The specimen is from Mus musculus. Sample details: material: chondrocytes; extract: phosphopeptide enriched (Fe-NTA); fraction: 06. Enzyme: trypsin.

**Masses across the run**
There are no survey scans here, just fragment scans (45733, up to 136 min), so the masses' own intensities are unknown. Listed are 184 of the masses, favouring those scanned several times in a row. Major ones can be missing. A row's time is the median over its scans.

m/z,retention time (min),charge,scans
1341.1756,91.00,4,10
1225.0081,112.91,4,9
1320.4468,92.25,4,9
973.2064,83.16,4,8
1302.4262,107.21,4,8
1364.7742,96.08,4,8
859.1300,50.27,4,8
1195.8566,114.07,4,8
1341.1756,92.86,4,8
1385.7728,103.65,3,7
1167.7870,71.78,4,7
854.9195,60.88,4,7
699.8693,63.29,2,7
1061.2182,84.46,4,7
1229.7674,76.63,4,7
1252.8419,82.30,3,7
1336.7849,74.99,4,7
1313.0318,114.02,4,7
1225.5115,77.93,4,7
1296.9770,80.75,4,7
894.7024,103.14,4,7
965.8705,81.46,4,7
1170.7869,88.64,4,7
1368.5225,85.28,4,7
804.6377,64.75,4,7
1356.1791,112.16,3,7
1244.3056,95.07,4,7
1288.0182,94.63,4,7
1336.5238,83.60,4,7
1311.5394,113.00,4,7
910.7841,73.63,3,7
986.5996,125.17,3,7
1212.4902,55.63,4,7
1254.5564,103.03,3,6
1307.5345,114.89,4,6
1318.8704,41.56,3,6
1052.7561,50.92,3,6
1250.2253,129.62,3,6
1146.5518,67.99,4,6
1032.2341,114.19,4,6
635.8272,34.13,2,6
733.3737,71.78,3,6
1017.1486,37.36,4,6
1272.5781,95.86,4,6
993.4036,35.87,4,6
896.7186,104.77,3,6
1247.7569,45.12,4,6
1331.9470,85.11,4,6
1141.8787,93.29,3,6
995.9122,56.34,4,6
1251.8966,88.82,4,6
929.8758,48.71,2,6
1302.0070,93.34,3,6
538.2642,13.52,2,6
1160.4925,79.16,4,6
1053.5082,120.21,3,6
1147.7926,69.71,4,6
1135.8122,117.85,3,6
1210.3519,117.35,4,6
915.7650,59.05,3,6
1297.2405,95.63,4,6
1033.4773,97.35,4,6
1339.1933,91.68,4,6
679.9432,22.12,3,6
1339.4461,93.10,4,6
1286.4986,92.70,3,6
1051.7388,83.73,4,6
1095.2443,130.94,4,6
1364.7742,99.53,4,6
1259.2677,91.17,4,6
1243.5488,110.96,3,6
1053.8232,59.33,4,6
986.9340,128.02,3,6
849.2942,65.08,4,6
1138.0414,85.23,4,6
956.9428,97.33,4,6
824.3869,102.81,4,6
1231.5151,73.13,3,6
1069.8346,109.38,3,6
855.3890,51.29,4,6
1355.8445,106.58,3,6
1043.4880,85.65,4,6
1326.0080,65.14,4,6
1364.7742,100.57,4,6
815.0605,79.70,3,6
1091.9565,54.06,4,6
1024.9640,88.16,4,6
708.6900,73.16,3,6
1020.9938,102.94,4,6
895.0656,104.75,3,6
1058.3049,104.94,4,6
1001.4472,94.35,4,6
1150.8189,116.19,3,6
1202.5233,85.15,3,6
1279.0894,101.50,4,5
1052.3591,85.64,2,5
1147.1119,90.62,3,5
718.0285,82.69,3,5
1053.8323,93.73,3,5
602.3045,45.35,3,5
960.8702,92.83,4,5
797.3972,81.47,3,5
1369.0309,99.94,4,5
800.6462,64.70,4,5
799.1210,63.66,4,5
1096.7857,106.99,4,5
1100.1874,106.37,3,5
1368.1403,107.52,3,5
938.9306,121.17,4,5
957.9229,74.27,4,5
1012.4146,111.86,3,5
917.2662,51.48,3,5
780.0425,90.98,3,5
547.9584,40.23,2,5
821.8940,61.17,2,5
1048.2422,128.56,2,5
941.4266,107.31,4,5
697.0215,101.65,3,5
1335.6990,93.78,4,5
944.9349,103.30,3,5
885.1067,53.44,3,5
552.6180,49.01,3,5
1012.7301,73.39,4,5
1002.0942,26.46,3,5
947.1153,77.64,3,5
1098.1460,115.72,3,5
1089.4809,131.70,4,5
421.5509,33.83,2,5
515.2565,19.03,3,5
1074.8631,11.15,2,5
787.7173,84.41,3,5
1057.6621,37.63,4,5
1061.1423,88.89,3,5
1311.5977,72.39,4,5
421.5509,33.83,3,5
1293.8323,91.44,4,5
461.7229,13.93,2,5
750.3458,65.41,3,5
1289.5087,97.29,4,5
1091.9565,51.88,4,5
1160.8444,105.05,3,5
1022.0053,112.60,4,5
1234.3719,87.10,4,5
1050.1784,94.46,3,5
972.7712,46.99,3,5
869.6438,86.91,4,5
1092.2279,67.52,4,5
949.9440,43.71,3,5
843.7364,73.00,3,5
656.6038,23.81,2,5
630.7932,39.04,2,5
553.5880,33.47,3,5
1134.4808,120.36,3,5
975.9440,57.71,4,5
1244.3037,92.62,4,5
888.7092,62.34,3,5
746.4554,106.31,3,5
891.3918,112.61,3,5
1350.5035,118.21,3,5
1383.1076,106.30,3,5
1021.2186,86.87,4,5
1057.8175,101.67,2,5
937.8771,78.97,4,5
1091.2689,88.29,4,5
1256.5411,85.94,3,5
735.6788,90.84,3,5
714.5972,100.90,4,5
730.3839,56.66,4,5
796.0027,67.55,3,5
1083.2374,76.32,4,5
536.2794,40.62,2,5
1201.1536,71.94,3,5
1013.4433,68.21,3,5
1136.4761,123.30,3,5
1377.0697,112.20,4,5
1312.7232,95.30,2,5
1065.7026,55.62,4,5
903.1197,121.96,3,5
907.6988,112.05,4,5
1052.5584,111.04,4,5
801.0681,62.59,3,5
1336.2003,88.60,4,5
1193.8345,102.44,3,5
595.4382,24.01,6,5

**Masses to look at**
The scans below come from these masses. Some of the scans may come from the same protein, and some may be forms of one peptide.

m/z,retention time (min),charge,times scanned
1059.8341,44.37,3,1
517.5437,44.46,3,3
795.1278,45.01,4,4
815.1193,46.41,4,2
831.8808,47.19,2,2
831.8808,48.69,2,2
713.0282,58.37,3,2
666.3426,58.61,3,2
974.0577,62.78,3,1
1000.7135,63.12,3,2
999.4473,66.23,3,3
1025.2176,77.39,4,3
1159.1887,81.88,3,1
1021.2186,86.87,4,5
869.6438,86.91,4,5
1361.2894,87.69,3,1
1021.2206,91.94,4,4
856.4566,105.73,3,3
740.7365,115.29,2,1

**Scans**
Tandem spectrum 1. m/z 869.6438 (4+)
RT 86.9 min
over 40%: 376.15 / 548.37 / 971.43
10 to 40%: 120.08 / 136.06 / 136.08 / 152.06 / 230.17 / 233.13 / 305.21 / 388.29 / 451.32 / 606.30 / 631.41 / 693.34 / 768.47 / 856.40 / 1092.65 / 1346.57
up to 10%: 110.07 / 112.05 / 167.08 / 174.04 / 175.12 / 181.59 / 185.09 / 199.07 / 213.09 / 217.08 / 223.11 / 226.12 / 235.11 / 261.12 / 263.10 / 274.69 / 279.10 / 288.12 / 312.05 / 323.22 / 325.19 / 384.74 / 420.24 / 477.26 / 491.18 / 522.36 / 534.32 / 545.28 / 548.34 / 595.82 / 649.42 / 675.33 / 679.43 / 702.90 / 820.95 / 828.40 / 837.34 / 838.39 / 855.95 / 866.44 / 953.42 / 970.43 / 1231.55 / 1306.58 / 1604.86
What each peak is: 971.43 (b6); 548.37 (y2); 376.15 (int. YDP); 451.32 (y1); 1092.65 (y7-H3PO4); 305.21 (cleaved tag); 136.08 (immonium Y); 693.34 (b4); 606.30 (b3); 856.40 (b5); 768.47 (y4-H3PO4); 1346.57 (b9); 233.13 (int. PY-CO); 120.08 (immonium F); 631.41 (y3-H3PO4); 420.24 (b1); 838.39 (b5-H2O); 953.42 (b6-H2O); 675.33 (b4-H2O); 491.18 (int. DPYD); 110.07 (immonium H); 235.11 (int. FS); 226.12 (int. PQ); 828.40 (a5); 595.82 (y7^2); 261.12 (int. PY); 185.09 (int. DP-CO); 1231.55 (b8); 384.74 (y4-H3PO4^2); 279.10 (int. YD); 325.19 (int. PQV); 213.09 (int. DP); 217.08 (int. ES); 866.44 (y4); 199.07 (int. ES-H2O); 274.69 (y2^2); 477.26 (b2); 288.12 (int. SEA)
Possible identities: {"[TMTpro]-DGESYDPYDFSEAETQM[Oxidation]PQVHT[Phospho]PK[TMTpro]": "99%"}
From: DNA replication licensing factor MCM3 (Mcm3, P25206)

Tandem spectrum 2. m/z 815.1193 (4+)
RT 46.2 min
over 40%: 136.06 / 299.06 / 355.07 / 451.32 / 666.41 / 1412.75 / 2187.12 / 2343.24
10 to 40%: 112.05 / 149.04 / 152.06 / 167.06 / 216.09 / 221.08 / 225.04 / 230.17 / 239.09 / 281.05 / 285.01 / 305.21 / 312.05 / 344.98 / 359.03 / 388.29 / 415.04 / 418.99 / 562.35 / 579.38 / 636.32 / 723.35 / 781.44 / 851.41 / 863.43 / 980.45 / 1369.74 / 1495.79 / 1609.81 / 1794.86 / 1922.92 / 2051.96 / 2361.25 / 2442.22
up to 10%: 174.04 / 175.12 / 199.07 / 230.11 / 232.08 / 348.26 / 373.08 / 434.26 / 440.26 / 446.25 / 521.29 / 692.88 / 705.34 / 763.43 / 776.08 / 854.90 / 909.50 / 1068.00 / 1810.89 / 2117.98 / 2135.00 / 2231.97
What each peak is: 451.32 (y1); 666.41 (y3); 1412.75 (b7); 636.32 (b3); 781.44 (y4); 305.21 (cleaved tag); 562.35 (y2-NH3); 579.38 (y2); 1495.79 (b8-H3PO4); 863.43 (b10-H3PO4^2); 851.41 (b5); 980.45 (b6); 723.35 (b4); 521.29 (b2); 909.50 (y5); 763.43 (y4-H2O); 446.25 (y5-H2O^2); 705.34 (b4-H2O); 854.90 (b9^2)
Possible identities: {"[TMTpro]-TDDSQEK[TMTpro]T[Phospho]DDS[Phospho]QETQDSQK[TMTpro]": "55%", "[TMTpro]-TDDSQEK[TMTpro]T[Phospho]DDSQET[Phospho]QDSQK[TMTpro]": "40%"}
The site of the modification is ambiguous.
From: DNA replication licensing factor MCM3 (Mcm3, P25206)

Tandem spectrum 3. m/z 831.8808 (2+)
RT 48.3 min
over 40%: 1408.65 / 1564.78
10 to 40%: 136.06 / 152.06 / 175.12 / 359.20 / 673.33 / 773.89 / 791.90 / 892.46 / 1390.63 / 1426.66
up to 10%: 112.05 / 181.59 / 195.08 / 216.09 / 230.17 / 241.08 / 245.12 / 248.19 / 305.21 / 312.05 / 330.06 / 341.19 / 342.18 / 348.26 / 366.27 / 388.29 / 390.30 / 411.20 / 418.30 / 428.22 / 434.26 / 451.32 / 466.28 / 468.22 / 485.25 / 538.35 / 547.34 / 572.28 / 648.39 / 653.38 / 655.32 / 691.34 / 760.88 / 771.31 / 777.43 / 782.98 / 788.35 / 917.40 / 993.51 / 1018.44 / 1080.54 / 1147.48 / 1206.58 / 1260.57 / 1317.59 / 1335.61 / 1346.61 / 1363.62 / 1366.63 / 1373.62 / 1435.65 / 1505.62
What each peak is: 359.20 (y3); 673.33 (y7-H3PO4); 175.12 (y1); 892.46 (b5); 418.30 (b1); 547.34 (b2); 1206.58 (b9-H3PO4); 305.21 (cleaved tag); 1018.44 (y10-H3PO4); 1147.48 (y11-H3PO4); 342.18 (y3-NH3); 390.30 (a1); 788.35 (y8-H3PO4); 993.51 (b6); 777.43 (b4); 428.22 (y4-H3PO4); 648.39 (b3); 1080.54 (b7); 485.25 (y5-H3PO4); 572.28 (y6-H3PO4); 341.19 (y3-H2O); 771.31 (y7); 917.40 (y9-H3PO4); 245.12 (y2-NH3)
Possible identities: {"[TMTpro]-LETEDTSGS[Phospho]PSR": "99%"}
From: Lamin-B2 (Lmnb2, P21619)

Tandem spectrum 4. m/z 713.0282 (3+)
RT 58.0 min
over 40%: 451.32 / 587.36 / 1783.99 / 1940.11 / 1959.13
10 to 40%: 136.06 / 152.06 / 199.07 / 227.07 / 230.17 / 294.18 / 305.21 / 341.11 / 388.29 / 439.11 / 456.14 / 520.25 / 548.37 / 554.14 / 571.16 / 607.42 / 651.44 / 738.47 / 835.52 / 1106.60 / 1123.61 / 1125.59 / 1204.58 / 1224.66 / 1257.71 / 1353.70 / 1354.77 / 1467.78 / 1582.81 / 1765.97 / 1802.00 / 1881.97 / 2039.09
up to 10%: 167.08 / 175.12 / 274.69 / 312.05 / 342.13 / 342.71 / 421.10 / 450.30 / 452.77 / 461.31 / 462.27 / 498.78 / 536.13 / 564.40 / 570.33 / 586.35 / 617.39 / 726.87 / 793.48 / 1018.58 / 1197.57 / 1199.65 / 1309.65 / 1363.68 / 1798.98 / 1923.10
What each peak is: 587.36 (b3-H3PO4); 451.32 (y1); 1354.77 (y12-H3PO4); 835.52 (y5); 1204.58 (b10-H3PO4); 294.18 (b3-H3PO4^2); 651.44 (y3); 305.21 (cleaved tag); 1257.71 (y11-H3PO4); 738.47 (y4); 564.40 (y2); 1018.58 (y8-H3PO4); 726.87 (y12^2); 461.31 (b1); 462.27 (b7-H3PO4^2); 342.71 (b4-H3PO4^2); 452.77 (y6-H3PO4^2)
Possible identities: {"[TMTpro]-RGS[Phospho]PPAAGGS[Phospho]PSSLK[TMTpro]": "99%"}
From: Krueppel-like factor 3 (Klf3, Q60980)

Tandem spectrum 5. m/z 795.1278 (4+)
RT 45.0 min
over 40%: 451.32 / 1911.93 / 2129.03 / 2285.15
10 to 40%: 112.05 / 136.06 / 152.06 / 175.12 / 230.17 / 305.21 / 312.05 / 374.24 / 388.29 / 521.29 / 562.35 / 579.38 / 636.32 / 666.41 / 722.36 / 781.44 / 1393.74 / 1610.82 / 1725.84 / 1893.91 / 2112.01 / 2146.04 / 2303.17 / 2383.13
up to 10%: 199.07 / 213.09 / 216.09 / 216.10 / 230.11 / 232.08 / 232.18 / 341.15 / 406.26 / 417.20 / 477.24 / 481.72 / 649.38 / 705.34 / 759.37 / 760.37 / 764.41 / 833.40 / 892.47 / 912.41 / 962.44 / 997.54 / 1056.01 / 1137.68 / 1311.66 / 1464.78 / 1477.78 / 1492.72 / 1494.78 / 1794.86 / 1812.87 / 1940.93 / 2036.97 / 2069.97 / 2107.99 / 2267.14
What each peak is: 451.32 (y1); 666.41 (y3); 781.44 (y4); 305.21 (cleaved tag); 1725.84 (b10-H3PO4); 562.35 (y2-NH3); 579.38 (y2); 636.32 (b3); 1610.82 (b9-H3PO4); 521.29 (b2); 705.34 (b4-H3PO4); 833.40 (b5-H3PO4); 962.44 (b6-H3PO4); 1492.72 (b7); 1812.87 (b11-H3PO4); 2069.97 (b13-H3PO4); 764.41 (y4-NH3); 1940.93 (b12-H3PO4); 912.41 (b10^2); 406.26 (b1); 649.38 (y3-NH3); 892.47 (y5-NH3)
Possible identities: {"[TMTpro]-TDDS[Phospho]QEK[TMTpro]TDDSQETQDSQK[TMTpro]": "99%"}
From: DNA replication licensing factor MCM3 (Mcm3, P25206)

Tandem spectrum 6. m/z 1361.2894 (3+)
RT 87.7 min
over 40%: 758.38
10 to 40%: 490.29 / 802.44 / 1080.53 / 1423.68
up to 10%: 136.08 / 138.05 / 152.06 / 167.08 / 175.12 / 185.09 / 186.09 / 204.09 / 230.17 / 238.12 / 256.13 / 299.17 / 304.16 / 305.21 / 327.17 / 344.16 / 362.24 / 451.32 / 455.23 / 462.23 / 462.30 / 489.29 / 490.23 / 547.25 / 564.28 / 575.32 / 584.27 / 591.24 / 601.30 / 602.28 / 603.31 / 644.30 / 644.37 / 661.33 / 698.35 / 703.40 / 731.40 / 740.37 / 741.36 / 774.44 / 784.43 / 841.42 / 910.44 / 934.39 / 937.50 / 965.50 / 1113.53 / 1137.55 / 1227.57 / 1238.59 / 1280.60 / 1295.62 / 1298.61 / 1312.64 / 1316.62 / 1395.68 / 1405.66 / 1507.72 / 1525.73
What each peak is: 758.38 (y6); 490.29 (b2); 1423.68 (b12); 802.44 (b6); 1080.53 (b8); 965.50 (b7); 661.33 (y5); 741.36 (y6-NH3); 256.13 (int. PSA); 731.40 (b5); 462.30 (a2); 327.17 (int. PSAA); 175.12 (y1); 564.28 (y4); 362.24 (b1); 1238.59 (b10); 841.42 (y7-H3PO4); 136.08 (immonium Y); 1405.66 (b12-H2O); 644.30 (y5-NH3); 1298.61 (y12-H3PO4); 238.12 (int. PSA-H2O); 1227.57 (y11-H3PO4); 644.37 (b4); 591.24 (int. PGSAYD); 1295.62 (b11); 167.08 (int. PS-H2O); 740.37 (y6-H2O); 774.44 (a6); 1395.68 (a12); 490.23 (int. PSAAY); 1137.55 (b9); 304.16 (y2); 186.09 (int. GQ); 1525.73 (y15-H3PO4); 584.27 (int. PPPYE); 1113.53 (y10-H3PO4); 784.43 (b6-H2O); 305.21 (cleaved tag); 299.17 (int. GAVA); 703.40 (a5); 547.25 (y4-NH3); 603.31 (int. PSAAYL); 185.09 (int. PS); 344.16 (int. GTGQ); 455.23 (int. PPPY); 937.50 (a7)
Possible identities: {"[TMTpro]-GQPGSAYDGTGQPSAAYLSMSQGAVANANST[Phospho]PPPYER": "95%", "[TMTpro]-GQPGSAYDGTGQPSAAYLSMSQGAVANANS[Phospho]TPPPYER": "5%"}
The site of the modification is ambiguous.
From: RNA-binding protein 14 (Rbm14, Q8C2Q3)

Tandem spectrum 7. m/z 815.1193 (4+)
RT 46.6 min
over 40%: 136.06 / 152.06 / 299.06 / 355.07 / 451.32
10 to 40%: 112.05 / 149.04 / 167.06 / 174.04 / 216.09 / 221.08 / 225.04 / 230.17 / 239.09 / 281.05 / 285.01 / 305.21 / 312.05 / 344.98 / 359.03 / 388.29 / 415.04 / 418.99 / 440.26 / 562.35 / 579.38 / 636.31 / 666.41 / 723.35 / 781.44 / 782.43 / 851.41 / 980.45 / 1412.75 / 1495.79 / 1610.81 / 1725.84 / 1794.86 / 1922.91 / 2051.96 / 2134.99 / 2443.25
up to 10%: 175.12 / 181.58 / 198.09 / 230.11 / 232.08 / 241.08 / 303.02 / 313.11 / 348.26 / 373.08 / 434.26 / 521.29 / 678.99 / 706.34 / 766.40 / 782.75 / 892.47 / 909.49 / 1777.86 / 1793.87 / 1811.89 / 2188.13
Against scan 5, this peptide measures about 79.97 Da heavier. Recurring here: that scan's b2, b3, y1, y2, y3 and y4.
What each peak is: 451.32 (y1); 666.41 (y3); 1412.75 (b7); 636.31 (b3); 781.44 (y4); 579.38 (y2); 305.21 (cleaved tag); 562.35 (y2-NH3); 1610.81 (b9-H3PO4); 851.41 (b5); 1725.84 (b10-H3PO4); 980.45 (b6); 1495.79 (b8-H3PO4); 723.35 (b4); 909.49 (y5); 892.47 (y5-NH3); 521.29 (b2)
Possible identities: {"[TMTpro]-TDDSQEK[TMTpro]T[Phospho]DDS[Phospho]QETQDSQK[TMTpro]": "70%", "[TMTpro]-TDDSQEK[TMTpro]T[Phospho]DDSQET[Phospho]QDSQK[TMTpro]": "20%", "[TMTpro]-TDDSQEK[TMTpro]TDDS[Phospho]QET[Phospho]QDSQK[TMTpro]": "5%"}
The site of the modification is ambiguous.
From: DNA replication licensing factor MCM3 (Mcm3, P25206)

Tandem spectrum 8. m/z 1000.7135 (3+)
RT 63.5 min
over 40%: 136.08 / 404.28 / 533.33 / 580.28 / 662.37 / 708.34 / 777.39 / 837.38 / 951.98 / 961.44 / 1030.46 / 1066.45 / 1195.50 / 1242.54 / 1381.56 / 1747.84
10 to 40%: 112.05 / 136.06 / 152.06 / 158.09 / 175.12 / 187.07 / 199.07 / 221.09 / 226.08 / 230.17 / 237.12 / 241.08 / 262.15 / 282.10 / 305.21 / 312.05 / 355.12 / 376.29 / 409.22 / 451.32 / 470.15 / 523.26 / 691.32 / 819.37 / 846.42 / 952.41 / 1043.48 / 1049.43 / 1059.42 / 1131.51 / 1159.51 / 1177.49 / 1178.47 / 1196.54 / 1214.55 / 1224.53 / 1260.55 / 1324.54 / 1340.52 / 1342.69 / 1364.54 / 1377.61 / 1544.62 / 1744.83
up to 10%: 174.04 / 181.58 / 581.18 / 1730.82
What each peak is: 1381.56 (y12); 404.28 (b1); 837.38 (y7); 580.28 (y5); 662.37 (b3); 1066.45 (y9); 708.34 (y6); 533.33 (b2); 136.08 (immonium Y); 777.39 (b4); 1195.50 (y10); 961.44 (b6-H3PO4); 175.12 (y1); 952.41 (y8); 262.15 (y2); 305.21 (cleaved tag); 409.22 (y3); 1364.54 (y12-NH3); 376.29 (a1); 691.32 (y6-NH3); 1544.62 (y13); 1324.54 (y11); 523.26 (y4); 1049.43 (y9-NH3); 187.07 (int. GE); 1178.47 (y10-NH3); 846.42 (b5-H3PO4); 819.37 (y7-H2O); 221.09 (int. YG); 1177.49 (y10-H2O); 1059.42 (b6); 158.09 (y1-NH3)
Possible identities: {"[TMTpro]-VEEDS[Phospho]DS[Phospho]ETYGEENDEQGNFSR": "65%", "[TMTpro]-VEEDS[Phospho]DSET[Phospho]YGEENDEQGNFSR": "30%"}
The site of the modification is ambiguous.
From: Cell death regulator Aven (Aven, Q9D9K3)

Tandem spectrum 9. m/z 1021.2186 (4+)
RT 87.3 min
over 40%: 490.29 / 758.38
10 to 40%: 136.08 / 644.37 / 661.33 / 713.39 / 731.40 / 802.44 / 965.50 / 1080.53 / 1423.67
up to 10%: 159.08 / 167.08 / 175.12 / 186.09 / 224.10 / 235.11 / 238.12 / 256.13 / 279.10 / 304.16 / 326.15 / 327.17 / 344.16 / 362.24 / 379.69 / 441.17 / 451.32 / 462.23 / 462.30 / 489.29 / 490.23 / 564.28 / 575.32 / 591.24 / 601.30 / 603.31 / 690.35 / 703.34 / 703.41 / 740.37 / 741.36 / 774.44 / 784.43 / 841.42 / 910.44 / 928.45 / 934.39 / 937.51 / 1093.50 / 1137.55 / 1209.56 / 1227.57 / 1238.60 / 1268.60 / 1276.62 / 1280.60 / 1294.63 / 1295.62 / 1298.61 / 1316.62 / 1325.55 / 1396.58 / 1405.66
The same neutral mass as scan 6, in a different charge state and at about the same time. Recurring here: that scan's b10, b11, b12, y1, y2, y4, y5 and y6.
What each peak is: 758.38 (y6); 490.29 (b2); 802.44 (b6); 1080.53 (b8); 731.40 (b5); 661.33 (y5); 713.39 (b5-H2O); 965.50 (b7); 136.08 (immonium Y); 1423.67 (b12); 644.37 (b4); 564.28 (y4); 462.30 (a2); 327.17 (int. PSAA); 784.43 (b6-H2O); 256.13 (int. PSA); 841.42 (y7-H3PO4); 490.23 (int. PSAAY); 1137.55 (b9); 175.12 (y1); 362.24 (b1); 1298.61 (y12-H3PO4); 591.24 (int. PGSAYD); 238.12 (int. PSA-H2O); 774.44 (a6); 741.36 (y6-NH3); 379.69 (y6^2); 1295.62 (b11); 159.08 (int. SA); 1405.66 (b12-H2O); 603.31 (int. PSAAYL); 186.09 (int. GQ); 740.37 (y6-H2O); 304.16 (y2); 1227.57 (y11-H3PO4); 937.51 (a7); 1238.60 (b10); 928.45 (y8-H3PO4); 703.41 (a5); 235.11 (int. AY); 1396.58 (y12); 344.16 (int. GTGQ); 1325.55 (y11); 279.10 (int. YD)
Possible identities: {"[TMTpro]-GQPGSAYDGTGQPSAAYLSMSQGAVANANST[Phospho]PPPYER": "85%", "[TMTpro]-GQPGSAYDGTGQPSAAYLSMSQGAVANANS[Phospho]TPPPYER": "15%"}
The site of the modification is ambiguous.
From: RNA-binding protein 14 (Rbm14, Q8C2Q3)

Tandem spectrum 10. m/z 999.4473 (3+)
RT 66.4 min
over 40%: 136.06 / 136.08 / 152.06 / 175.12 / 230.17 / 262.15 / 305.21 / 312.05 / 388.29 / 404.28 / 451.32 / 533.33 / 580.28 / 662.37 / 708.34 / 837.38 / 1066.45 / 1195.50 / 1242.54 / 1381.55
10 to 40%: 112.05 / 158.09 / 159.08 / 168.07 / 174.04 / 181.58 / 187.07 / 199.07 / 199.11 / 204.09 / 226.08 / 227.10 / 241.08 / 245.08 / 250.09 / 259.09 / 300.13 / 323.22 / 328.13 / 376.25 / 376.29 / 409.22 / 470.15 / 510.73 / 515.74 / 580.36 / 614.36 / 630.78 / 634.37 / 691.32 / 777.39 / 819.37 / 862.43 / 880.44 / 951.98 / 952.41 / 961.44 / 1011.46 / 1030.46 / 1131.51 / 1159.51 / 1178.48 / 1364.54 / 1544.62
What each peak is: 175.12 (y1); 305.21 (cleaved tag); 580.28 (y5); 1381.55 (y12); 837.38 (y7); 136.08 (immonium Y); 1066.45 (y9); 262.15 (y2); 1195.50 (y10); 708.34 (y6); 409.22 (y3); 1544.62 (y13); 952.41 (y8); 1364.54 (y12-NH3); 819.37 (y7-H2O); 158.09 (y1-NH3); 1178.48 (y10-NH3); 691.32 (y6-NH3)
Possible identities: {"[TMTpro]-RVEEDSDSETYGEENDEQGNFSR": "90%"}
From: Cell death regulator Aven (Aven, Q9D9K3)

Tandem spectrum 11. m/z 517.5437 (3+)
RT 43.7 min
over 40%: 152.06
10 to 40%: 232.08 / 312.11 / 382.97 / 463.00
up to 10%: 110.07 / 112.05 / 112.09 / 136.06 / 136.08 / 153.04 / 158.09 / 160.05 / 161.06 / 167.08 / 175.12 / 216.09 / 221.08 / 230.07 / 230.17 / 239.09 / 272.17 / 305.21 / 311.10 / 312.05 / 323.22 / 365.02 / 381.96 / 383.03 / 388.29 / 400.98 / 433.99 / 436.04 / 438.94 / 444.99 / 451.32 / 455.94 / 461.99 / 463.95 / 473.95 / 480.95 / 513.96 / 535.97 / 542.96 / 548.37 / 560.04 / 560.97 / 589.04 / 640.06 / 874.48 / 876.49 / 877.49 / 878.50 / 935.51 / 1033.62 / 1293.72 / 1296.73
What each peak is: none
Possible identities: no peptide assigned

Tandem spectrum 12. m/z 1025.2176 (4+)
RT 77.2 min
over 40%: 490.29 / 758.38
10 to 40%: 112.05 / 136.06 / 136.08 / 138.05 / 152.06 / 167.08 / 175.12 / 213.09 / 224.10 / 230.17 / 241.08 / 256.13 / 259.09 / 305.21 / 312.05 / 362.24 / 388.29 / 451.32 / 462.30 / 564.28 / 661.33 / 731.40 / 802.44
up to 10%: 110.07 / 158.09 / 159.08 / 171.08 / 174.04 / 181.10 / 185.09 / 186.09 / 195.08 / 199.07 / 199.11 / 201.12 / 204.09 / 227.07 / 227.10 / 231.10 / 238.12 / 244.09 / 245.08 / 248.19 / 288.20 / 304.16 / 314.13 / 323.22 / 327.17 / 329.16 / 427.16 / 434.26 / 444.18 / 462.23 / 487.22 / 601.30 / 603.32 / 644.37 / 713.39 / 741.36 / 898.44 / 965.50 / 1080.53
What each peak is: 758.38 (y6); 490.29 (b2); 175.12 (y1); 802.44 (b6); 136.08 (immonium Y); 305.21 (cleaved tag); 731.40 (b5); 362.24 (b1); 564.28 (y4); 661.33 (y5); 462.30 (a2); 167.08 (int. PS-H2O); 256.13 (int. PSA); 185.09 (int. PS); 713.39 (b5-H2O); 965.50 (b7); 1080.53 (b8); 238.12 (int. PSA-H2O); 327.17 (int. PSAA); 603.32 (int. PSAAYL); 158.09 (y1-NH3); 199.11 (int. TP); 201.12 (int. LS); 181.10 (int. TP-H2O); 644.37 (b4); 159.08 (int. SA); 741.36 (y6-NH3); 304.16 (y2); 186.09 (int. GQ); 487.22 (int. PPYE)
Possible identities: {"[TMTpro]-GQPGSAYDGTGQPSAAYLSM[Oxidation]SQGAVANANS[Phospho]TPPPYER": "25%", "[TMTpro]-GQPGSAYDGTGQPSAAYLSM[Oxidation]SQGAVANANST[Phospho]PPPYER": "25%", "[TMTpro]-GQPGSAYDGTGQPS[Phospho]AAYLSM[Oxidation]SQGAVANANSTPPPYER": "10%", "[TMTpro]-GQPGSAYDGTGQPSAAYLS[Phospho]M[Oxidation]SQGAVANANSTPPPYER": "10%"}
The site of the modification is ambiguous.
From: RNA-binding protein 14 (Rbm14, Q8C2Q3), if the peptide is right

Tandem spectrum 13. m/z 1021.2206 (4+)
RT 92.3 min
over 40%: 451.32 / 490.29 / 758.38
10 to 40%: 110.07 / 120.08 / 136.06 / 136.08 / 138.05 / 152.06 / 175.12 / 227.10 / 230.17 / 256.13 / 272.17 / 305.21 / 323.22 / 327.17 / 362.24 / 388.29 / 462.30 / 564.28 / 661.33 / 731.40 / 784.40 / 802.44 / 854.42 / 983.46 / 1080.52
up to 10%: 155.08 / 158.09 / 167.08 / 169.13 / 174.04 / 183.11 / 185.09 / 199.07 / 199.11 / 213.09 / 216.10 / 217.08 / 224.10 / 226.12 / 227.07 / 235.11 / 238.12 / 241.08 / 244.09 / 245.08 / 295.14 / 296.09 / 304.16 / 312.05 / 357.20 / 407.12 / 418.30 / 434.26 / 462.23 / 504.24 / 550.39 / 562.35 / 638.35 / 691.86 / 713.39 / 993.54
What each peak is: 758.38 (y6); 490.29 (b2); 136.08 (immonium Y); 305.21 (cleaved tag); 175.12 (y1); 802.44 (b6); 661.33 (y5); 1080.52 (b8); 731.40 (b5); 462.30 (a2); 564.28 (y4); 362.24 (b1); 327.17 (int. PSAA); 304.16 (y2); 185.09 (int. PS); 713.39 (b5-H2O); 167.08 (int. PS-H2O); 226.12 (int. QP); 158.09 (y1-NH3); 155.08 (int. PG); 235.11 (int. AY); 216.10 (int. SQ)
Possible identities: {"[TMTpro]-GQPGSAYDGTGQPSAAYLSMSQGAVANANST[Phospho]PPPYER": "35%", "[TMTpro]-GQPGSAYDGTGQPSAAYLSMSQGAVANANS[Phospho]TPPPYER": "20%", "[TMTpro]-GQPGSAYDGTGQPS[Phospho]AAYLSMSQGAVANANSTPPPYER": "10%", "[TMTpro]-GQPGSAYDGTGQPSAAYLS[Phospho]MSQGAVANANSTPPPYER": "5%"}
The site of the modification is ambiguous.
From: RNA-binding protein 14 (Rbm14, Q8C2Q3), if the peptide is right

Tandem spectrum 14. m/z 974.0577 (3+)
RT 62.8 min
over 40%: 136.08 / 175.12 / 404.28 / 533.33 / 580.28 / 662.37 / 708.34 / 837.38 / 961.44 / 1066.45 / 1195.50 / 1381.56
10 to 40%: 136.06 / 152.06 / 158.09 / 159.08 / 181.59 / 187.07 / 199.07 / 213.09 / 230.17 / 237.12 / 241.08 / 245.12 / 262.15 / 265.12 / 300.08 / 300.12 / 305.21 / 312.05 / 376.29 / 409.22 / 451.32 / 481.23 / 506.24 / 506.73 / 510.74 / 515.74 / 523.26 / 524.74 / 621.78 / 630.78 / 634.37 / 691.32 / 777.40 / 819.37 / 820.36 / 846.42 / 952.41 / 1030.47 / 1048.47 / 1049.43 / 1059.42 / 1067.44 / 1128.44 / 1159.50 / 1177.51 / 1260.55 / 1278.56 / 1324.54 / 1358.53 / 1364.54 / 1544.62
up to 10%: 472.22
Relative to scan 10, this peptide measures about 76.17 Da lighter. Recurring here: that scan's y5, y6, y7, y8, y9, y10, y12 and y13.
What each peak is: 1381.56 (y12); 533.33 (b2); 136.08 (immonium Y); 837.38 (y7); 404.28 (b1); 580.28 (y5); 961.44 (b6-H3PO4); 662.37 (b3); 708.34 (y6); 1066.45 (y9); 175.12 (y1); 1195.50 (y10); 262.15 (y2); 952.41 (y8); 777.40 (b4); 409.22 (y3); 1544.62 (y13); 237.12 (int. TY-CO); 376.29 (a1); 1364.54 (y12-NH3); 523.26 (y4); 1048.47 (b7-H3PO4); 1324.54 (y11); 305.21 (cleaved tag); 187.07 (int. GE); 1358.53 (b9-H2O); 846.42 (b5-H3PO4); 1278.56 (b9-H3PO4); 691.32 (y6-NH3); 1049.43 (y9-NH3); 1059.42 (b6); 819.37 (y7-H2O); 245.12 (y2-NH3); 159.08 (int. GE-CO); 634.37 (a3); 1128.44 (b7-H2O); 820.36 (y7-NH3); 158.09 (y1-NH3); 265.12 (int. TY); 506.24 (y4-NH3)
Possible identities: {"[TMTpro]-VEEDS[Phospho]DSETYGEENDEQGNFSR": "99%"}
From: Cell death regulator Aven (Aven, Q9D9K3)

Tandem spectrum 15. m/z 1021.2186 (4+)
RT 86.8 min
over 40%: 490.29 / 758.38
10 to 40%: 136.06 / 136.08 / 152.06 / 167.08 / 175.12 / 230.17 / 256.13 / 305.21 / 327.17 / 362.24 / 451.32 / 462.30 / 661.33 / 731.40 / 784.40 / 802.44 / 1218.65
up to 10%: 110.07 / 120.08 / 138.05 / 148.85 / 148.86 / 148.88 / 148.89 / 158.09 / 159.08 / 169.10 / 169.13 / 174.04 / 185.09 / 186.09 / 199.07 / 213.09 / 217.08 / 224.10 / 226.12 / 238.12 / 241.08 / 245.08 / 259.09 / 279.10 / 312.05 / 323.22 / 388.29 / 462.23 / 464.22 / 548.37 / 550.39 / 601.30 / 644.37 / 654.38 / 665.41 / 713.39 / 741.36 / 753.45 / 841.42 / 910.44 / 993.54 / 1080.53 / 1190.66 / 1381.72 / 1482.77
Same precursor as scan 9. The peaks in common include scan 9's b2, b4, b5, b6, b8, y1, y5 and y6.
What each peak is: 758.38 (y6); 490.29 (b2); 175.12 (y1); 136.08 (immonium Y); 802.44 (b6); 305.21 (cleaved tag); 731.40 (b5); 256.13 (int. PSA); 661.33 (y5); 462.30 (a2); 362.24 (b1); 327.17 (int. PSAA); 167.08 (int. PS-H2O); 644.37 (b4); 841.42 (y7-H3PO4); 713.39 (b5-H2O); 186.09 (int. GQ); 238.12 (int. PSA-H2O); 159.08 (int. SA); 741.36 (y6-NH3); 158.09 (y1-NH3); 1080.53 (b8); 185.09 (int. PS); 279.10 (int. YD); 226.12 (int. QP)
Possible identities: {"[TMTpro]-GQPGSAYDGTGQPSAAYLSMSQGAVANANST[Phospho]PPPYER": "65%", "[TMTpro]-GQPGSAYDGTGQPSAAYLSMSQGAVANANS[Phospho]TPPPYER": "5%"}
The site of the modification is ambiguous.
From: RNA-binding protein 14 (Rbm14, Q8C2Q3), if the peptide is right

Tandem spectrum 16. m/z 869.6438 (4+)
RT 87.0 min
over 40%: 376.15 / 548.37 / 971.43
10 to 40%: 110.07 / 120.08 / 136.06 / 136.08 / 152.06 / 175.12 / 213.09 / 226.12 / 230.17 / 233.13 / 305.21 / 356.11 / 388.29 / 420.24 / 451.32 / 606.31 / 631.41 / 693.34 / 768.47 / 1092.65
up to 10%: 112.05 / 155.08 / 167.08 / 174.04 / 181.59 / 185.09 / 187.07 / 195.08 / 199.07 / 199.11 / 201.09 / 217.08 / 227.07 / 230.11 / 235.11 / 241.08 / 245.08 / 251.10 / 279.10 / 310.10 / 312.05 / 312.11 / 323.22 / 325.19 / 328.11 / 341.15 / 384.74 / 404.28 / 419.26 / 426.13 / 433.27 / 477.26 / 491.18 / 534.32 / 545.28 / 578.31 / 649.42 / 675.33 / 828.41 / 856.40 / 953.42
Same precursor as scan 1 and at about the same time. Recurring here: that scan's b1, b2, b3, b4, b5, b6, y1 and y2.
What each peak is: 971.43 (b6); 548.37 (y2); 376.15 (int. YDP); 305.21 (cleaved tag); 451.32 (y1); 136.08 (immonium Y); 693.34 (b4); 606.31 (b3); 120.08 (immonium F); 420.24 (b1); 768.47 (y4-H3PO4); 631.41 (y3-H3PO4); 110.07 (immonium H); 1092.65 (y7-H3PO4); 226.12 (int. PQ); 213.09 (int. DP); 675.33 (b4-H2O); 199.07 (int. ES-H2O); 201.09 (int. EA); 856.40 (b5); 217.08 (int. ES); 491.18 (int. DPYD); 578.31 (a3); 185.09 (int. DP-CO); 477.26 (b2); 230.11 (int. TQ); 953.42 (b6-H2O); 187.07 (int. GE); 279.10 (int. YD); 235.11 (int. FS); 828.41 (a5); 325.19 (int. PQV); 384.74 (y4-H3PO4^2)
Possible identities: {"[TMTpro]-DGESYDPYDFSEAETQM[Oxidation]PQVHT[Phospho]PK[TMTpro]": "90%"}
From: DNA replication licensing factor MCM3 (Mcm3, P25206)

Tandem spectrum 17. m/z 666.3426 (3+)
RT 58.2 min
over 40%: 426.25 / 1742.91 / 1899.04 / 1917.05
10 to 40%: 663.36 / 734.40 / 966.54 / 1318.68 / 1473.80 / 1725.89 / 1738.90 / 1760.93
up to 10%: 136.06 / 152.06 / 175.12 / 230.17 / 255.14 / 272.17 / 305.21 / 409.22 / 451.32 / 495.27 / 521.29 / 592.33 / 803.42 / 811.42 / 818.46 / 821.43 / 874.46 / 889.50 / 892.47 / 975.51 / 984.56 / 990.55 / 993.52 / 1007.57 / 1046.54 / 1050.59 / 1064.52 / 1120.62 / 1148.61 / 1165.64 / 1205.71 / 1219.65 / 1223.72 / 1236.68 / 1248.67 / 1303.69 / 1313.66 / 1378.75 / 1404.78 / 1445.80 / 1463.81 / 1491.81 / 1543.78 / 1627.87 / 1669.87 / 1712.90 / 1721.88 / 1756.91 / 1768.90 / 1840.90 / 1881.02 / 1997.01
What each peak is: 426.25 (y4); 1473.80 (b13-H3PO4); 663.36 (b4); 734.40 (b5); 592.33 (b3); 1997.01 (precursor); 803.42 (b6-H2O); 821.43 (b6); 272.17 (y2); 1404.78 (b12); 1378.75 (y15-H3PO4); 1236.68 (y13-H3PO4); 874.46 (b7-H2O); 975.51 (b8-H2O); 175.12 (y1); 305.21 (cleaved tag); 495.27 (y5-H3PO4); 521.29 (b2); 409.22 (y4-NH3); 255.14 (y2-NH3); 1007.57 (y10-H3PO4); 1046.54 (b9-H2O); 1165.64 (y12-H3PO4); 1627.87 (b15-H3PO4); 1248.67 (b11); 892.47 (b7); 993.52 (b8)
Possible identities: {"[TMTpro]-SEAAASATAALRS[Phospho]PGPR": "99%"}
From: Junction-mediating and -regulatory protein (Jmy, Q9QXM1)

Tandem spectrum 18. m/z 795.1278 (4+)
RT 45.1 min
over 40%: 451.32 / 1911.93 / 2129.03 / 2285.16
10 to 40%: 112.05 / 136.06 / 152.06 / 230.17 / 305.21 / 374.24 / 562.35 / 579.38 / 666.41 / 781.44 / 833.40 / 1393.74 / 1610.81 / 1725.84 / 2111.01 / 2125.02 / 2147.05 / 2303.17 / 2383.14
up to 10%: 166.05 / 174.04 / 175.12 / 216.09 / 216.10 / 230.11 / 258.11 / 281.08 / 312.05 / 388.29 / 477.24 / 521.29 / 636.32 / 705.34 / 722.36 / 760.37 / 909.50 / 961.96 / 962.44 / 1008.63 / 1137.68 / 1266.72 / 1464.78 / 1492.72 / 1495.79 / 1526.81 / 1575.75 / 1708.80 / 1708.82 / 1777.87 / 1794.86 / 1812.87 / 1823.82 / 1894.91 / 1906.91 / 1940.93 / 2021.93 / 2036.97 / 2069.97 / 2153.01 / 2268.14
The same precursor as scan 5 and at about the same time. The peaks in common include that scan's b2, b3, b7, y1, y2, y3 and y4.
What each peak is: 451.32 (y1); 666.41 (y3); 781.44 (y4); 1725.84 (b10-H3PO4); 833.40 (b5-H3PO4); 1610.81 (b9-H3PO4); 562.35 (y2-NH3); 579.38 (y2); 305.21 (cleaved tag); 1812.87 (b11-H3PO4); 2069.97 (b13-H3PO4); 636.32 (b3); 1492.72 (b7); 1823.82 (b10); 521.29 (b2); 1940.93 (b12-H3PO4); 705.34 (b4-H3PO4); 962.44 (b6-H3PO4); 1708.80 (b9); 909.50 (y5); 1495.79 (b8-H3PO4); 1575.75 (b8-H2O)
Possible identities: {"[TMTpro]-TDDS[Phospho]QEK[TMTpro]TDDSQETQDSQK[TMTpro]": "99%"}
From: DNA replication licensing factor MCM3 (Mcm3, P25206)

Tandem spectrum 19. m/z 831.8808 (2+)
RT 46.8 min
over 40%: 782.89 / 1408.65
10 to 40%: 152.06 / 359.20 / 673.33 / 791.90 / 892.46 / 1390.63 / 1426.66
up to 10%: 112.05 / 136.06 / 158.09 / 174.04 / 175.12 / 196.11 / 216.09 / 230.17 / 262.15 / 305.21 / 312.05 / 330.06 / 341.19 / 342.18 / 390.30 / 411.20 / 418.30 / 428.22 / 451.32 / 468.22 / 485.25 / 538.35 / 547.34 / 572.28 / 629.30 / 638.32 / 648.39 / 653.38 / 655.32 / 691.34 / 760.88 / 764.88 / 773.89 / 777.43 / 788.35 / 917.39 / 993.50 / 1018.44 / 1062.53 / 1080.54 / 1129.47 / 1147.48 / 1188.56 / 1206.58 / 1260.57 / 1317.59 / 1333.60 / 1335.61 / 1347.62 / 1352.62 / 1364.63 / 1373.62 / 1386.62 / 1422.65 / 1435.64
The same precursor as scan 3, but 2 min earlier. Shared peaks include scan 3's b2, b3, b4, b5, b6, b7, y1 and y3.
What each peak is: 782.89 (precursor-H3PO4^2); 359.20 (y3); 673.33 (y7-H3PO4); 892.46 (b5); 175.12 (y1); 418.30 (b1); 1206.58 (b9-H3PO4); 1018.44 (y10-H3PO4); 305.21 (cleaved tag); 547.34 (b2); 1147.48 (y11-H3PO4); 342.18 (y3-NH3); 390.30 (a1); 788.35 (y8-H3PO4); 777.43 (b4); 993.50 (b6); 1080.54 (b7); 485.25 (y5-H3PO4); 428.22 (y4-H3PO4); 572.28 (y6-H3PO4); 341.19 (y3-H2O); 648.39 (b3); 1062.53 (b7-H2O); 917.39 (y9-H3PO4); 158.09 (y1-NH3); 262.15 (y2)
Possible identities: {"[TMTpro]-LETEDTSGS[Phospho]PSR": "99%"}
From: Lamin-B2 (Lmnb2, P21619)

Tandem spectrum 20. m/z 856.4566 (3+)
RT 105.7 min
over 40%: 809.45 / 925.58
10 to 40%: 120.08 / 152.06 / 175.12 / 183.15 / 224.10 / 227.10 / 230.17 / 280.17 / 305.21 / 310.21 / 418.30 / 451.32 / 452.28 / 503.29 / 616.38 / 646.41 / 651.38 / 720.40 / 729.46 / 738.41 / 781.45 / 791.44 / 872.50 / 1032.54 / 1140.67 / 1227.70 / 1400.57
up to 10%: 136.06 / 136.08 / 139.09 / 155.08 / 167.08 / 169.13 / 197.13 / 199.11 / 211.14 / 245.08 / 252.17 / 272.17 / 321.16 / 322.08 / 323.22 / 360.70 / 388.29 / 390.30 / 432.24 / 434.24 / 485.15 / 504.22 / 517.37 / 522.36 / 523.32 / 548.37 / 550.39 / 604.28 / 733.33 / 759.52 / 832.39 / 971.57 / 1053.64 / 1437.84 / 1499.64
What each peak is: 925.58 (y8); 809.45 (b5); 1227.70 (y11); 738.41 (b4); 791.44 (b5-H2O); 651.38 (b3); 1140.67 (y10); 452.28 (b1); 503.29 (y4); 1032.54 (b8-H3PO4); 781.45 (a5); 720.40 (b4-H2O); 175.12 (y1); 729.46 (y6); 305.21 (cleaved tag); 310.21 (int. PVL); 183.15 (int. PL-CO); 616.38 (y5); 120.08 (immonium F); 523.32 (b2); 197.13 (int. PV); 1437.84 (y13); 1053.64 (y9); 169.13 (int. PV-CO); 322.08 (int. PGS[Phospho]); 211.14 (int. PL); 155.08 (int. PG)
Possible identities: {"[TMTpro]-FAQSAPGS[Phospho]PLSSQPVLITVQR": "99%"}
From: Forkhead box protein K2 (Foxk2, Q3UCQ1)

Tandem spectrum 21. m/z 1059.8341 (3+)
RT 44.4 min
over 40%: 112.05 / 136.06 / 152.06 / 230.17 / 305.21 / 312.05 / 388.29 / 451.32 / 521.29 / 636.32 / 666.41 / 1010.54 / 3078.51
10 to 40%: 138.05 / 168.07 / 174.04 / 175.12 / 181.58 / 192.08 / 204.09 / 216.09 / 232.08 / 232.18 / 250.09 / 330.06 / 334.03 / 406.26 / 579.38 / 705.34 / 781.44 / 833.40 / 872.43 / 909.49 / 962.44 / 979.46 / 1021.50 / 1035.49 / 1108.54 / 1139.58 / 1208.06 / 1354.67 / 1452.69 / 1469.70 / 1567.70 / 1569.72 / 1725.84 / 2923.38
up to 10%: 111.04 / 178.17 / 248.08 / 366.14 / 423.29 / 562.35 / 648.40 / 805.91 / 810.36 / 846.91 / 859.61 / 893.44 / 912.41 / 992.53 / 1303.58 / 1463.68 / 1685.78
Same neutral mass as scan 5, at another charge. The peaks in common include scan 5's b1, b2, b3, b10^2, y1, y2, y3 and y4.
What each peak is: 666.41 (y3); 451.32 (y1); 636.32 (b3); 305.21 (cleaved tag); 1010.54 (y6); 521.29 (b2); 781.44 (y4); 705.34 (b4-H3PO4); 406.26 (b1); 962.44 (b6-H3PO4); 1725.84 (b10-H3PO4); 1354.67 (y9); 909.49 (y5); 579.38 (y2); 1469.70 (y10); 833.40 (b5-H3PO4); 1139.58 (y7); 1035.49 (b13-H3PO4^2); 1567.70 (y11-NH3); 912.41 (b10^2); 805.91 (b9-H3PO4^2); 992.53 (y6-H2O); 648.40 (y3-H2O); 1685.78 (y12); 562.35 (y2-NH3)
Possible identities: {"[TMTpro]-TDDS[Phospho]QEK[TMTpro]TDDSQETQDSQK[TMTpro]": "98%"}
From: DNA replication licensing factor MCM3 (Mcm3, P25206)

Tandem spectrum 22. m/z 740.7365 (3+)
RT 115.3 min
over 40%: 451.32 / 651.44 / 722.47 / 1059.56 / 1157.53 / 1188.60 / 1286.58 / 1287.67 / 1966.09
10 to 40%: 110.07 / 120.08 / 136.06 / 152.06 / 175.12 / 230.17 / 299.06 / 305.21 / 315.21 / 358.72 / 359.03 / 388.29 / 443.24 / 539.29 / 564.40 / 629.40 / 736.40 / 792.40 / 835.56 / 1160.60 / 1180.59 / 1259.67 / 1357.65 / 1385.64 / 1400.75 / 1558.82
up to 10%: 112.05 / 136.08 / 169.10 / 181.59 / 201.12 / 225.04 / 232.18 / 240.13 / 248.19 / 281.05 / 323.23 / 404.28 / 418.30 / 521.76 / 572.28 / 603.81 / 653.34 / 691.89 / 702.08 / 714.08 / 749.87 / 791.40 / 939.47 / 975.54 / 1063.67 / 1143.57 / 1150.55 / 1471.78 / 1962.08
What each peak is: 451.32 (y1); 1059.56 (b7-H3PO4); 1188.60 (b8-H3PO4); 722.47 (y4); 651.44 (y3); 1287.67 (b9-H3PO4); 1157.53 (b7); 1286.58 (b8); 1400.75 (b10-H3PO4); 835.56 (y5); 564.40 (y2); 1385.64 (b9); 358.72 (b4-H3PO4^2); 315.21 (b3-H3PO4^2); 1357.65 (a9); 305.21 (cleaved tag); 736.40 (b11-H3PO4^2); 629.40 (b3-H3PO4); 1558.82 (b12-H3PO4); 1063.67 (y7); 749.87 (b10^2); 521.76 (b6^2); 201.12 (int. SL); 1471.78 (b11-H3PO4)
Possible identities: {"[TMTpro]-RVS[Phospho]SPMDEVLASLK[TMTpro]": "90%", "[TMTpro]-RVSS[Phospho]PMDEVLASLK[TMTpro]": "10%"}
The site of the modification is ambiguous.
From: Junction-mediating and -regulatory protein (Jmy, Q9QXM1)

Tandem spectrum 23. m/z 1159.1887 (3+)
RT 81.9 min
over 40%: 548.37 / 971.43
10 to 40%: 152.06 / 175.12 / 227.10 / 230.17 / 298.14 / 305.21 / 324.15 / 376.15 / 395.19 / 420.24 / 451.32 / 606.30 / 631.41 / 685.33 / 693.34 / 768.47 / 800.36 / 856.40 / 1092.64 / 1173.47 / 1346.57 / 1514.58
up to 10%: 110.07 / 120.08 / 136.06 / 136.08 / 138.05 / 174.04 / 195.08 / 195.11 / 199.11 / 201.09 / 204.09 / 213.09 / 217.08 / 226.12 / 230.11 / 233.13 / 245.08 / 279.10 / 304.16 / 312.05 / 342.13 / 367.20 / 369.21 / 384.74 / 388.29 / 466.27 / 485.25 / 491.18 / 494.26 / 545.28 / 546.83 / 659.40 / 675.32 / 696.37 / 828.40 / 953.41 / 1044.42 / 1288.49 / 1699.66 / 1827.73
Same neutral mass as scan 1, at another charge, but 5 min earlier. The peaks in common include that scan's b1, b3, b4, b5, b6, b9, y1 and y2.
What each peak is: 971.43 (b6); 548.37 (y2); 376.15 (int. YDP); 768.47 (y4-H3PO4); 631.41 (y3-H3PO4); 451.32 (y1); 420.24 (b1); 305.21 (cleaved tag); 606.30 (b3); 693.34 (b4); 1346.57 (b9); 856.40 (b5); 1092.64 (y7-H3PO4); 226.12 (int. PQ); 110.07 (immonium H); 120.08 (immonium F); 828.40 (a5); 546.83 (y7-H3PO4^2); 136.08 (immonium Y); 491.18 (int. DPYD); 201.09 (int. EA); 213.09 (int. DP); 217.08 (int. ES); 953.41 (b6-H2O); 384.74 (y4-H3PO4^2); 279.10 (int. YD); 230.11 (int. TQ); 675.32 (b4-H2O)
Possible identities: {"[TMTpro]-DGESYDPYDFSEAETQM[Oxidation]PQVHT[Phospho]PK[TMTpro]": "90%"}
From: DNA replication licensing factor MCM3 (Mcm3, P25206)

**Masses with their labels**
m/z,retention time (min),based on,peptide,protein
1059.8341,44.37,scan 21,[TMTpro]-TDDS[Phospho]QEK[TMTpro]TDDSQETQDSQK[TMTpro],Mcm3
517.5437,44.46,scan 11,unknown,-
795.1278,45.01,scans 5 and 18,[TMTpro]-TDDS[Phospho]QEK[TMTpro]TDDSQETQDSQK[TMTpro],Mcm3
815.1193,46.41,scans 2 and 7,[TMTpro]-TDDSQEK[TMTpro]T[Phospho]DDS[Phospho]QETQDSQK[TMTpro] (site uncertain),Mcm3
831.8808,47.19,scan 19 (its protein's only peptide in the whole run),[TMTpro]-LETEDTSGS[Phospho]PSR,Lmnb2 (rests on one peptide)
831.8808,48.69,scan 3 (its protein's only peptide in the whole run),[TMTpro]-LETEDTSGS[Phospho]PSR,Lmnb2 (rests on one peptide)
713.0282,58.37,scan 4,[TMTpro]-RGS[Phospho]PPAAGGS[Phospho]PSSLK[TMTpro],Klf3
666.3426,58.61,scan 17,[TMTpro]-SEAAASATAALRS[Phospho]PGPR,Jmy
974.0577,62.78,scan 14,[TMTpro]-VEEDS[Phospho]DSETYGEENDEQGNFSR,Aven
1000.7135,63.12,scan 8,[TMTpro]-VEEDS[Phospho]DS[Phospho]ETYGEENDEQGNFSR (site uncertain),Aven
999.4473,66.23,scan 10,[TMTpro]-RVEEDSDSETYGEENDEQGNFSR,Aven
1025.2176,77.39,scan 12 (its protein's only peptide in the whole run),[TMTpro]-GQPGSAYDGTGQPSAAYLSM[Oxidation]SQGAVANANS[Phospho]TPPPYER (only a guess),"Rbm14, if the peptide is right (rests on one peptide)"
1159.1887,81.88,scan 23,[TMTpro]-DGESYDPYDFSEAETQM[Oxidation]PQVHT[Phospho]PK[TMTpro],Mcm3
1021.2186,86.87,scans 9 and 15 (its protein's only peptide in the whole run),[TMTpro]-GQPGSAYDGTGQPSAAYLSMSQGAVANANST[Phospho]PPPYER (site uncertain),Rbm14 (rests on one peptide)
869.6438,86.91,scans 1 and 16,[TMTpro]-DGESYDPYDFSEAETQM[Oxidation]PQVHT[Phospho]PK[TMTpro],Mcm3
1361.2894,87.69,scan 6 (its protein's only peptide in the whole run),[TMTpro]-GQPGSAYDGTGQPSAAYLSMSQGAVANANST[Phospho]PPPYER (site uncertain),Rbm14 (rests on one peptide)
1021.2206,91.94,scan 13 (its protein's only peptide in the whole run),[TMTpro]-GQPGSAYDGTGQPSAAYLSMSQGAVANANST[Phospho]PPPYER (only a guess),"Rbm14, if the peptide is right (rests on one peptide)"
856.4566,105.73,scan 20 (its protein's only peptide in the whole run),[TMTpro]-FAQSAPGS[Phospho]PLSSQPVLITVQR,Foxk2 (rests on one peptide)
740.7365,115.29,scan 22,[TMTpro]-RVS[Phospho]SPMDEVLASLK[TMTpro] (site uncertain),Jmy

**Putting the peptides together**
- Scans 1, 2, 5, 7, 16, 18, 21 and 23: 2 peptides of DNA replication licensing factor MCM3 (Mcm3, P25206). These scans cover residues 698-740 of its 812 residues.
- Scans 8, 10 and 14: 2 peptides of Cell death regulator Aven (Aven, Q9D9K3). These scans cover residues 77-99 of its 342 residues.
- Scans 17 and 22: 2 peptides of Junction-mediating and -regulatory protein (Jmy, Q9QXM1). These scans cover residues 82-98 and 881-894 of its 983 residues.